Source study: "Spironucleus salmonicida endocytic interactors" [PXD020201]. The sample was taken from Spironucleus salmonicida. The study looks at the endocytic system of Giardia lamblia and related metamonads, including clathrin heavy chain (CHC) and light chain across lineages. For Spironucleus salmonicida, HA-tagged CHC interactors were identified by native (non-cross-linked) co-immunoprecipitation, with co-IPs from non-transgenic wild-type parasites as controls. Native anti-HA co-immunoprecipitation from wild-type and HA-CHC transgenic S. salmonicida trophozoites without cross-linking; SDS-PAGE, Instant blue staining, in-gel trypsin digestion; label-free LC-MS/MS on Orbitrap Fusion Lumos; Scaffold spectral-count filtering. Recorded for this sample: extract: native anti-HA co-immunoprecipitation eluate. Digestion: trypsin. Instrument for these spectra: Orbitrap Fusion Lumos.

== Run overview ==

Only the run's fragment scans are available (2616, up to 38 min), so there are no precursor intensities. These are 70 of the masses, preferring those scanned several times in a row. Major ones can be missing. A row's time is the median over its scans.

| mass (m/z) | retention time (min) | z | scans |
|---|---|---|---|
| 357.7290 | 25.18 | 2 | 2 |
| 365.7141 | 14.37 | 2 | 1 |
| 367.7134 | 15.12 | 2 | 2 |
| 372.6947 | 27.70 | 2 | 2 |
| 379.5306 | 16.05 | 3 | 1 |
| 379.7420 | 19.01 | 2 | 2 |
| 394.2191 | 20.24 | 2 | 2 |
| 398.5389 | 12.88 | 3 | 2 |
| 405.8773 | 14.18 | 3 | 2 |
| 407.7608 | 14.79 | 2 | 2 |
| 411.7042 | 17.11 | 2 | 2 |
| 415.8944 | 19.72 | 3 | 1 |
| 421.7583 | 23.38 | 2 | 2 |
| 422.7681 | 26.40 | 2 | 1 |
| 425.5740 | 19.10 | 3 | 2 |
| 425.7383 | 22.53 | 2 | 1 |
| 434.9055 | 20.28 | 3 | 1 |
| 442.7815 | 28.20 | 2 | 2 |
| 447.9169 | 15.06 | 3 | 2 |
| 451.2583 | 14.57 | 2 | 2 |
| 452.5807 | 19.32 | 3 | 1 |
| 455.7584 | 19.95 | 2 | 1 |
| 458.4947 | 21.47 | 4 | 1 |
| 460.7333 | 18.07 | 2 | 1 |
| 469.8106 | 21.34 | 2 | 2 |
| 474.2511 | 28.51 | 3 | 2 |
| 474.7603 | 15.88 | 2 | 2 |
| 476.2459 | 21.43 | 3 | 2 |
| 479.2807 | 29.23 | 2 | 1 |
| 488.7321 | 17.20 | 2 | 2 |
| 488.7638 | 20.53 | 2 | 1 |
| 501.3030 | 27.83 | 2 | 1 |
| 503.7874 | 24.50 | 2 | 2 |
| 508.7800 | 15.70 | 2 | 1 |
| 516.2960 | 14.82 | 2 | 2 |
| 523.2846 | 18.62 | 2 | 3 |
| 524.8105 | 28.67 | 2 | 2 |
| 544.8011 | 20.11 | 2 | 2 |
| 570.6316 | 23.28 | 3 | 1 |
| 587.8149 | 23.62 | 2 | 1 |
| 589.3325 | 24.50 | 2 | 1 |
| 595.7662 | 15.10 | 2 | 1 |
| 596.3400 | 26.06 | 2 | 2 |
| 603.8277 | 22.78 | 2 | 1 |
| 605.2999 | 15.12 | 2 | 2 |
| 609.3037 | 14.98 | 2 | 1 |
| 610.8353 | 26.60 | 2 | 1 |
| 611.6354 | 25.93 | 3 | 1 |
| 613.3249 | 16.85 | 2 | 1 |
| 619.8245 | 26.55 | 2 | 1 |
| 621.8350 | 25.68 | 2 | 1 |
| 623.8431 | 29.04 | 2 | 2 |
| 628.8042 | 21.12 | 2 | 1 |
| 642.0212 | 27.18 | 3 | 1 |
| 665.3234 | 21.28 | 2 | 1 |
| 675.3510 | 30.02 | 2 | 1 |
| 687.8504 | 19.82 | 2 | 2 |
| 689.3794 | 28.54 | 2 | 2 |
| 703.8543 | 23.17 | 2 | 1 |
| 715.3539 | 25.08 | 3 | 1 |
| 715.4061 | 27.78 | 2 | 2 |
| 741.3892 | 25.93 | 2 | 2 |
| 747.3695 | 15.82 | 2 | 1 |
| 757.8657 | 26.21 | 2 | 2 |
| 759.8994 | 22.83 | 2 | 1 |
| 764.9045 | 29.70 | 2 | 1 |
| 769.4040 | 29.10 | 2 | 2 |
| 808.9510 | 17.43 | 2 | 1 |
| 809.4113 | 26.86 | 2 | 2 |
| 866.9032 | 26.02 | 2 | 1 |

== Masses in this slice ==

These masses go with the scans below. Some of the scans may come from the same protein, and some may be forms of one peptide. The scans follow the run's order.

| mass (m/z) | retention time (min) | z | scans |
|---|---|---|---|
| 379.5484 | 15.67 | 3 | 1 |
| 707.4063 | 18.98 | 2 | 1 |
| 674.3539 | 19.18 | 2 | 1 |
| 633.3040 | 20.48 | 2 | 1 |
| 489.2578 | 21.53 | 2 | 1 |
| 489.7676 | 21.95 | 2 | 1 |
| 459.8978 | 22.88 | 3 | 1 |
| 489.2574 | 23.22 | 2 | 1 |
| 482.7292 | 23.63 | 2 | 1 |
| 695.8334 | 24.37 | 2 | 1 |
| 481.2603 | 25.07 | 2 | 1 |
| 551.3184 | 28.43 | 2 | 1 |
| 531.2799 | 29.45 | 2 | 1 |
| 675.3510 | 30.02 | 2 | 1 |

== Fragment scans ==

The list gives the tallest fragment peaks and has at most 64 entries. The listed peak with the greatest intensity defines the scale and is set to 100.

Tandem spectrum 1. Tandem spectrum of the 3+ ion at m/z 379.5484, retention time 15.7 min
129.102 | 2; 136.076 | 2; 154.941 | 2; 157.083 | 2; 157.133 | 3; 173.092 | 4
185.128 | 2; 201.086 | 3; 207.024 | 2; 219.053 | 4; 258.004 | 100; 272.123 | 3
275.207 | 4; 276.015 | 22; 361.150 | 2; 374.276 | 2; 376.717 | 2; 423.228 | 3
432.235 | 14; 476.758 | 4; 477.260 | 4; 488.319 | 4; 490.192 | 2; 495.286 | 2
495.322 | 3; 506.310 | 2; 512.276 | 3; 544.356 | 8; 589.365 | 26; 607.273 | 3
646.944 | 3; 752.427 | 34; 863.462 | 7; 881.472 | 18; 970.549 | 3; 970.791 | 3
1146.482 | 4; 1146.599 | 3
Labelled peaks: 275.207 (y2 +KK); 374.276 (y3 +V); 488.319 (y4 +N); 589.365 (y5 +T); 752.427 (y6 +Y); 376.717 (y6^2+); 881.472 (y7 +E); 476.758 (y8^2+ +A); 512.276 (y9^2+ +A); 185.128 (b2 +LA); 129.102 (y1-18); 863.462 (y7-18); 432.235 (y7-18^2+); 157.133 (a2); 272.123 (internal-AAE); 136.076 (Imm-Y); 477.260 (y8^2+ M+1)
Shortlist:
- LAAEYTNVKK: very strong, 99%

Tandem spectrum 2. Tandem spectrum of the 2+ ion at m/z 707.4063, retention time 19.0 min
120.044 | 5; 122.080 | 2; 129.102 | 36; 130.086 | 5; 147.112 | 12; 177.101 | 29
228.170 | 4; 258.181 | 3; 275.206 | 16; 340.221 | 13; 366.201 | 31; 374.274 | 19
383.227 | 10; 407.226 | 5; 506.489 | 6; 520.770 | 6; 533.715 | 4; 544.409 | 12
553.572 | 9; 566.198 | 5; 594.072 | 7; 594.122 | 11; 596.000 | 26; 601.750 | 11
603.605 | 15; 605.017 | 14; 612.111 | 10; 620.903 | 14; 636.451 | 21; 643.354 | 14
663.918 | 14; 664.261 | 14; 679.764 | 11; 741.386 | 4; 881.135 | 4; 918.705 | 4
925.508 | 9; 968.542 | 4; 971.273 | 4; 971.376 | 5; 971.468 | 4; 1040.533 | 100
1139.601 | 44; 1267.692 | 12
Labelled peaks: 147.112 (y1 +K); 275.206 (y2 +K); 374.274 (y3 +V); 925.508 (b8); 1040.533 (b9 +D); 520.770 (b9^2+); 1139.601 (b10 +V); 1267.692 (b11 +K); 129.102 (y1-18); 130.086 (y1-17); 258.181 (y2-17)
Shortlist:
- IGEIRNIEDVKK: moderate, 80%
- other: very weak, 20%

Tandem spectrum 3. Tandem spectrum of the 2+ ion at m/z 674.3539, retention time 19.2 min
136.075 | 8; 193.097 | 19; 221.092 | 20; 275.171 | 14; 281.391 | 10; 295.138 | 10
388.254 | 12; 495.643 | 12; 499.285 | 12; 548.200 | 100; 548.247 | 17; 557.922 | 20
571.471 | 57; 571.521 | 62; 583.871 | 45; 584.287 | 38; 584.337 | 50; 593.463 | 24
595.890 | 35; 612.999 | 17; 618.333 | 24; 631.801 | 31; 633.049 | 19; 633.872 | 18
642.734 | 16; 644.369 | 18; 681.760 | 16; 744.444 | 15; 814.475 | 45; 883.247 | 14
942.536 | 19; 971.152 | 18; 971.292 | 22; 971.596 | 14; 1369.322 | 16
Labelled peaks: 275.171 (y2 +QK); 388.254 (y3 +L); 644.369 (y5 +QQ); 814.475 (y7 +AV); 942.536 (y8 +Q); 221.092 (b2 +GY); 499.285 (y4-17); 193.097 (a2); 136.075 (Imm-Y)
Shortlist:
- GYGQQAVQQLQK: very strong, 99%

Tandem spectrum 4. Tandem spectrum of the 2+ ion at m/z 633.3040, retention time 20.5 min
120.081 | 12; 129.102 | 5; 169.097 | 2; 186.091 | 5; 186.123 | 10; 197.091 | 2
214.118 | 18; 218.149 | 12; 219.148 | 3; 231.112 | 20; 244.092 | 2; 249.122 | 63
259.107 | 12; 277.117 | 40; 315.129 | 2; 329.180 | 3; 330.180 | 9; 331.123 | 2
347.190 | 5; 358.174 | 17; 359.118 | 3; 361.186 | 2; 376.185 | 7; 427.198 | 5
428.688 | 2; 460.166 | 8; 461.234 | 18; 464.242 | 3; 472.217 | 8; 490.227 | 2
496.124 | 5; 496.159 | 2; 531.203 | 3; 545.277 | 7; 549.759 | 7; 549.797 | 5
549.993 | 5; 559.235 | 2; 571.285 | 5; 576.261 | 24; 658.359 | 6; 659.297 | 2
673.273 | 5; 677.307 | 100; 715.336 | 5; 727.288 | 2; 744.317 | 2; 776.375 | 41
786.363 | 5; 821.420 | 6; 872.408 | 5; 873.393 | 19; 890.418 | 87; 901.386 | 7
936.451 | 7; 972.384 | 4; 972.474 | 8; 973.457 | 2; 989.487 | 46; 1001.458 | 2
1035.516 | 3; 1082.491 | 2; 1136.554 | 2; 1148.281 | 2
Labelled peaks: 218.149 (y2 +AK); 347.190 (y3 +E); 461.234 (y4 +N); 576.261 (y5 +D); 677.307 (y6 +T); 776.375 (y7 +V); 890.418 (y8 +N); 989.487 (y9 +V); 1136.554 (y10 +F); 277.117 (b2 +EF); 376.185 (b3 +V); 490.227 (b4 +N); 129.102 (y1-18); 329.180 (y3-18); 559.235 (y5-17); 659.297 (y6-18); 872.408 (y8-18); 873.393 (y8-17); 259.107 (b2-18); 358.174 (b3-18); 472.217 (b4-18); 571.285 (b5-18); 249.122 (a2); 186.123 (internal-VN-28); 214.118 (internal-VN); 244.092 (internal-NE); 315.129 (internal-NEA); 331.123 (internal-TDN); 359.118 (internal-DNE); 361.186 (internal-FVN); 460.166 (internal-TDNE); 120.081 (Imm-F)
Shortlist:
- EFVNVTDNEAK: very strong, 99%

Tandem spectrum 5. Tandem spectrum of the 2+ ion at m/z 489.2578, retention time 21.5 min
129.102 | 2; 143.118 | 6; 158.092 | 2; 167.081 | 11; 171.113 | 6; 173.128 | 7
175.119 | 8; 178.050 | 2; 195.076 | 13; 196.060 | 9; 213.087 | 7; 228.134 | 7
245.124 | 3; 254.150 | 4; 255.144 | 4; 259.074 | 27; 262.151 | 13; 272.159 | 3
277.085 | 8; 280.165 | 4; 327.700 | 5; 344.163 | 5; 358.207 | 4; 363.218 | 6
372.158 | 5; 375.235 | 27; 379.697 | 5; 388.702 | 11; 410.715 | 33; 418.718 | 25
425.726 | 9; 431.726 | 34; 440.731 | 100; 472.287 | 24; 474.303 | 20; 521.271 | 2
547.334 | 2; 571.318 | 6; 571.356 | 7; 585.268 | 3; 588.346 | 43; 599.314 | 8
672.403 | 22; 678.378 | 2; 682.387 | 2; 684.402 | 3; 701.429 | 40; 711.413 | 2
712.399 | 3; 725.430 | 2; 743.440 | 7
Labelled peaks: 175.119 (y1 +R); 262.151 (y2 +S); 375.235 (y3 +L); 474.303 (y4 +V); 588.346 (y5 +N); 701.429 (y6 +I); 277.085 (b2 +EM[+15.9949]); 158.092 (y1-17); 245.124 (y2-17); 358.207 (y3-17); 571.318 (y5-17); 684.402 (y6-17); 213.087 (b2-64); 259.074 (b2-18); 372.158 (b3-18); 585.268 (b5-18)
Shortlist:
- EM[+15.9949]INVLSR: very strong, 99%

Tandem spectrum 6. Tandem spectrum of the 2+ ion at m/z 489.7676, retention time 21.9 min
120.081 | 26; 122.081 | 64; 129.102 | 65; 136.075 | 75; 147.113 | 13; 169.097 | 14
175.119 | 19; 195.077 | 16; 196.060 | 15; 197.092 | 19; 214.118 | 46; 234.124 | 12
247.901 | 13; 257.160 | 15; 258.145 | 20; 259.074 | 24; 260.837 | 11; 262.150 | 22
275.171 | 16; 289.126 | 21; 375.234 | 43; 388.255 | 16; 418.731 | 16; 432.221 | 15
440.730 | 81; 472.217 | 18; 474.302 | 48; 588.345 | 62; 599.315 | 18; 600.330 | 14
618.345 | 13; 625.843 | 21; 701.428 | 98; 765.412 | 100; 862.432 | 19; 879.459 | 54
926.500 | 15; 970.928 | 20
Labelled peaks: 147.113 (y1 +K); 275.171 (y2 +Q); 388.255 (y3 +L); 618.345 (y5 +ET); 765.412 (y6 +F); 879.459 (y7 +N); 214.118 (b2 +VN); 129.102 (y1-18); 257.160 (y2-18); 258.145 (y2-17); 600.330 (y5-18); 862.432 (y7-17); 197.092 (b2-17); 472.217 (b4-18); 120.081 (Imm-F)
Shortlist:
- VNFETLQK: very strong, 98%
Probably mixed in: EM[+15.9949]INVLSR, charge 2, m/z 489.26; its peaks: 175.119 (y1); 262.150 (y2); 375.234 (y3); 474.302 (y4); 588.345 (y5); 701.428 (y6)

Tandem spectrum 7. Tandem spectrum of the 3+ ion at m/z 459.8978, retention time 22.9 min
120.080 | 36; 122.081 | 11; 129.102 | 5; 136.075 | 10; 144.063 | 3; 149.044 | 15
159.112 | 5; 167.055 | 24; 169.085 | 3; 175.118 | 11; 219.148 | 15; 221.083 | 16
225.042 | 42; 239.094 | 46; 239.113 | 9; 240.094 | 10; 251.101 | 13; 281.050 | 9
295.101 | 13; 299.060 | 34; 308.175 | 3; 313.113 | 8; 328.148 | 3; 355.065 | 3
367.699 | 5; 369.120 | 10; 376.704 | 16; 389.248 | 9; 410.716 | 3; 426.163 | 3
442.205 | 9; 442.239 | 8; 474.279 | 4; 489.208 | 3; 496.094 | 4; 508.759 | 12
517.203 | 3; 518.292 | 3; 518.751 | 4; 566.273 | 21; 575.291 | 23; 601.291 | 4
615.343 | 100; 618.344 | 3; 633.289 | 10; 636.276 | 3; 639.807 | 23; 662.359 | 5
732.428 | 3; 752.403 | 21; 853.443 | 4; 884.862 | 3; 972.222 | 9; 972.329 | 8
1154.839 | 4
Labelled peaks: 175.118 (y1 +R); 389.248 (y3 +TL); 518.292 (y4 +E); 615.343 (y5 +P); 308.175 (y5^2+); 752.403 (y6 +H); 376.704 (y6^2+); 853.443 (y7 +T); 508.759 (y8^2+ +Y); 566.273 (y9^2+ +D); 639.807 (y10^2+ +F); 367.699 (y6-18^2+); 219.148 (a2); 239.113 (internal-TH); 328.148 (internal-PET); 426.163 (internal-FDY); 517.203 (internal-DYTH); 120.080 (Imm-F); 136.075 (Imm-Y)
Shortlist:
- VFDYTHPETLR: very strong, 99%

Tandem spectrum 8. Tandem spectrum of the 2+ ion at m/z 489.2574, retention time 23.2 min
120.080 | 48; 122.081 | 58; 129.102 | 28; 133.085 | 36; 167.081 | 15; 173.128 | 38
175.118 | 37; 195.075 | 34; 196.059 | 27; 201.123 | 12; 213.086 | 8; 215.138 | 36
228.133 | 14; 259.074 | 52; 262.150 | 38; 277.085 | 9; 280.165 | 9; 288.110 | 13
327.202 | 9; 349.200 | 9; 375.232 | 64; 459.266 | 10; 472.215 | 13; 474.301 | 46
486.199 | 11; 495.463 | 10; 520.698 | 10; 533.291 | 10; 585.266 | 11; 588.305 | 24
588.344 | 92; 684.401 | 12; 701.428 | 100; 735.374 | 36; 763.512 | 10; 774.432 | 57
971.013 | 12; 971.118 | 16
The same precursor as scan 5, but 2 min later. Recurring here: scan 5's b2, y1, y2, y3, y4, y5 and y6.
Labelled peaks: 175.118 (y1 +R); 262.150 (y2 +S); 375.232 (y3 +L); 474.301 (y4 +V); 588.344 (y5 +N); 701.428 (y6 +I); 277.085 (b2 +EM[+15.9949]); 684.401 (y6-17); 213.086 (b2-64); 259.074 (b2-18); 486.199 (b4-18); 585.266 (b5-18); 173.128 (internal-LS-28); 201.123 (internal-LS); 228.133 (internal-IN); 327.202 (internal-INV)
Shortlist:
- EM[+15.9949]INVLSR: very strong, 99%

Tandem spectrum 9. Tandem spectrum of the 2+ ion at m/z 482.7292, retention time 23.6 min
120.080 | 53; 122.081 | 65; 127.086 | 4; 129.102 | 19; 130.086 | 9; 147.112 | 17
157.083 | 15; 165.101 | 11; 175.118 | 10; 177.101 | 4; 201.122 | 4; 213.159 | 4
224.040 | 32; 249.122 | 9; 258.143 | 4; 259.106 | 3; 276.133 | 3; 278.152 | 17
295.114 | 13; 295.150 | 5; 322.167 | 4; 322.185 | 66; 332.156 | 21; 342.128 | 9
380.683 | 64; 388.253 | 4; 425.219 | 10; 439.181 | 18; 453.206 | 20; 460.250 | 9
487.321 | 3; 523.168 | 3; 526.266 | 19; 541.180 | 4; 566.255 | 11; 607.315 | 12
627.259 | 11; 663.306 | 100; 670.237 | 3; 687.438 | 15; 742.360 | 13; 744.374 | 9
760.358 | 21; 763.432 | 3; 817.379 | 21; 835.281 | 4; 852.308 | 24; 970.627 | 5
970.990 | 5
Labelled peaks: 175.118 (y1 +R); 322.185 (y2 +F); 566.255 (y4 +ED); 663.306 (y5 +P); 332.156 (y5^2+); 760.358 (y6 +P); 380.683 (y6^2+); 817.379 (y7 +G); 177.101 (a2); 342.128 (internal-PED); 439.181 (internal-PPED); 120.080 (Imm-F)
Shortlist:
- FGPPEDFR: very strong, 98%

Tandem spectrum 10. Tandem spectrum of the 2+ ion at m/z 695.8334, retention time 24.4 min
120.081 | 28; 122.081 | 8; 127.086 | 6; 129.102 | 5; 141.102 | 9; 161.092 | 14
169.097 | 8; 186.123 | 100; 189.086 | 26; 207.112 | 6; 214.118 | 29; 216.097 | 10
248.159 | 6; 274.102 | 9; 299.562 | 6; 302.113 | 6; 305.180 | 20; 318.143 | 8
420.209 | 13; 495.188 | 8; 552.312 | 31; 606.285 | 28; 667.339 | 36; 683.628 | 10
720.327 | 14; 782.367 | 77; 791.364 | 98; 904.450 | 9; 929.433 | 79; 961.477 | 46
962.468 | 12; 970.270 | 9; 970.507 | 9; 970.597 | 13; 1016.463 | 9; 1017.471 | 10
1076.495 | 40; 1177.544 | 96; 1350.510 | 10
Labelled peaks: 248.159 (y2 +TK); 305.180 (y3 +G); 420.209 (y4 +D); 606.285 (y5 +W); 720.327 (y6 +N); 791.364 (y7 +A); 904.450 (y8 +I); 961.477 (y9 +G); 1076.495 (y10 +D); 1177.544 (y11 +T); 214.118 (b2 +NV); 129.102 (y1-18); 186.123 (a2); 274.102 (internal-TDG); 302.113 (internal-WD)
Shortlist:
- NVTDGIANWDGTK: very strong, 99%

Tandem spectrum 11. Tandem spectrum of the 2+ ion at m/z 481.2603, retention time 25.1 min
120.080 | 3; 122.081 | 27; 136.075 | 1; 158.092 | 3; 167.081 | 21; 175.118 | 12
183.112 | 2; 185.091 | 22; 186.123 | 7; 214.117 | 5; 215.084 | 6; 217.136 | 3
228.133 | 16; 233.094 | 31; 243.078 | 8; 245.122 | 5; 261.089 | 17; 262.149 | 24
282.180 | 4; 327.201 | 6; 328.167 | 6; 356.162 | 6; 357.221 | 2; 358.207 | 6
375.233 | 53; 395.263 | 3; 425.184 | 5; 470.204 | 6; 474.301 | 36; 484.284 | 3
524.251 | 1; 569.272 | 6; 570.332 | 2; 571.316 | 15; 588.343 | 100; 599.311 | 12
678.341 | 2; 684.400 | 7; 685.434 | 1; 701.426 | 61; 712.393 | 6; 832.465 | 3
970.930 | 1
Relative to scan 8, the neutral mass is about 15.99 Da lighter. Shared peaks include scan 8's y1, y2, y3, y4, y5 and y6. Shifted by that mass: that scan's b2 to 261.089.
Labelled peaks: 175.118 (y1 +R); 262.149 (y2 +S); 375.233 (y3 +L); 474.301 (y4 +V); 588.343 (y5 +N); 701.426 (y6 +I); 832.465 (y7 +M); 261.089 (b2 +EM); 158.092 (y1-17); 245.122 (y2-17); 357.221 (y3-18); 358.207 (y3-17); 570.332 (y5-18); 571.316 (y5-17); 684.400 (y6-17); 243.078 (b2-18); 356.162 (b3-18); 470.204 (b4-18); 569.272 (b5-18); 233.094 (a2); 186.123 (internal-NV-28); 214.117 (internal-NV); 228.133 (internal-IN); 327.201 (internal-INV)
Shortlist:
- EMINVLSR: very strong, 99%

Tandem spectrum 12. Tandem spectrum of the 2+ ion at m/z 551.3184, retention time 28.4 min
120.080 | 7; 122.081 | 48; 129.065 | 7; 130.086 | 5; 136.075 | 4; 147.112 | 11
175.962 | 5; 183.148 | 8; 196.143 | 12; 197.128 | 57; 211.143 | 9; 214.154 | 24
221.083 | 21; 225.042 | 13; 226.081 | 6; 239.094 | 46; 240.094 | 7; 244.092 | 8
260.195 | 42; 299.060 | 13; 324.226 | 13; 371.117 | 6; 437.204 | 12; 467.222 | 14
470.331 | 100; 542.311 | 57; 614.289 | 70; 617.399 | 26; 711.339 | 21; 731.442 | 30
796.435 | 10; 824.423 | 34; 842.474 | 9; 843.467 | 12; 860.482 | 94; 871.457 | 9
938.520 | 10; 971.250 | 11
Labelled peaks: 147.112 (y1 +K); 260.195 (y2 +L); 470.331 (y4 +PI); 617.399 (y5 +F); 731.442 (y6 +N); 860.482 (y7 +E); 130.086 (y1-17); 842.474 (y7-18); 467.222 (b4-18); 614.289 (b5-18); 711.339 (b6-18); 824.423 (b7-18); 214.154 (a2); 542.311 (parent-18^2+); 183.148 (internal-PI-28); 211.143 (internal-PI); 226.081 (internal-EN-18); 244.092 (internal-EN); 324.226 (internal-PIL); 120.080 (Imm-F)
Shortlist:
- QIENFPILK: very strong, 99%

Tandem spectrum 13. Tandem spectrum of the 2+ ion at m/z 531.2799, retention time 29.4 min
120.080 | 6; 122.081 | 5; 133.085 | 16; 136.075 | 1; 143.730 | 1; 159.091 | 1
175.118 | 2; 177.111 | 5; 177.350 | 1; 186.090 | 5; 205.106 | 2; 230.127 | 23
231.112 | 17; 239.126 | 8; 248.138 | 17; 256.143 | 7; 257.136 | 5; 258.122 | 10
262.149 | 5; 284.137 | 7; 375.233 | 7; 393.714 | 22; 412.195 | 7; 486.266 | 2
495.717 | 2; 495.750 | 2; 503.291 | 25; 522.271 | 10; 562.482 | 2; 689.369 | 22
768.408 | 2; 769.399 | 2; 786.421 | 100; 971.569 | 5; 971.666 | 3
Labelled peaks: 175.118 (y1 +R); 262.149 (y2 +S); 375.233 (y3 +L); 503.291 (y4 +Q); 689.369 (y5 +W); 786.421 (y6 +P); 393.714 (y6^2+); 486.266 (y4-17); 768.408 (y6-18); 769.399 (y6-17); 258.122 (b2-18); 248.138 (a2); 522.271 (parent-18^2+); 256.143 (internal-PW-28); 284.137 (internal-PW); 412.195 (internal-PWQ); 120.080 (Imm-F); 159.091 (Imm-W)
Shortlist:
- QFPWQLSR: very strong, 99%

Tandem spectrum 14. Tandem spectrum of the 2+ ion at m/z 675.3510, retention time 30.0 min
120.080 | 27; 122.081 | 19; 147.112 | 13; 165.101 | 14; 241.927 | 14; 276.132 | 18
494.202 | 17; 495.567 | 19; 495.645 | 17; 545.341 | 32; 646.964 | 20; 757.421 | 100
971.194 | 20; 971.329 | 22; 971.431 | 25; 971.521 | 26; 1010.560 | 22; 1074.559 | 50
Labelled peaks: 147.112 (y1 +K); 545.341 (y4 +LWV); 757.421 (y6 +PD); 1074.559 (y9 +M[+15.9949]AV); 276.132 (b2 +FQ); 494.202 (b4 +M[+15.9949]A); 1010.560 (y9-64); 120.080 (Imm-F)
Shortlist:
- FQM[+15.9949]AVPDLWVK: strong, 85%
- other: very weak, 15%

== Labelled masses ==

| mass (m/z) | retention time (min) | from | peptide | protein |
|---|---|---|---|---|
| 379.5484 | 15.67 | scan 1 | LAAEYTNVKK | Phosphorylase B kinase gamma catalytic chain (V6LPD5) |
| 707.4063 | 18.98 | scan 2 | IGEIRNIEDVKK (uncertain) | Dynamin (V6LP58), if the peptide is right |
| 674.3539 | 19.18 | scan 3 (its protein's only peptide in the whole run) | GYGQQAVQQLQK | N-acetyltransferase-like protein (A0A9P8RVA8) (rests on one peptide) |
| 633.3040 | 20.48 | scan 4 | EFVNVTDNEAK | 1,4-alpha-glucan branching enzyme (V6LK50) |
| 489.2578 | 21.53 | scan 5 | EM[+15.9949]INVLSR | Dynamin (V6LP58) |
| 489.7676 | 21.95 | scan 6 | VNFETLQK | Phosphorylase B kinase gamma catalytic chain (V6LPD5) |
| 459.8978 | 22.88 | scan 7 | VFDYTHPETLR | 1,4-alpha-glucan branching enzyme (V6LK50) |
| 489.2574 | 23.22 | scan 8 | EM[+15.9949]INVLSR | Dynamin (V6LP58) |
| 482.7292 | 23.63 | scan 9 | FGPPEDFR | 1,4-alpha-glucan branching enzyme (V6LK50) |
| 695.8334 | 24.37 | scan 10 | NVTDGIANWDGTK | 1,4-alpha-glucan branching enzyme (V6LK50) |
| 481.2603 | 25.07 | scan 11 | EMINVLSR | Dynamin (V6LP58) |
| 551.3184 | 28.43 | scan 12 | QIENFPILK | Phosphorylase B kinase gamma catalytic chain (V6LPD5) |
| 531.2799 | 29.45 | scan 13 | QFPWQLSR | 1,4-alpha-glucan branching enzyme (V6LK50) |
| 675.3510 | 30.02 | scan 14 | FQM[+15.9949]AVPDLWVK | 1,4-alpha-glucan branching enzyme (V6LK50) |

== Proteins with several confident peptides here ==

- Scans 1, 6 and 12: 3 peptides of Phosphorylase B kinase gamma catalytic chain (SS50377_13552, V6LPD5). These scans cover residues 297-304, 325-333 and 655-664 of its 735 residues.
- Scans 4, 7, 9, 10, 13 and 14: 6 peptides of 1,4-alpha-glucan branching enzyme (SS50377_14945, V6LK50). These scans cover residues 264-271, 296-308, 323-333, 438-448 and 602-620 of its 717 residues.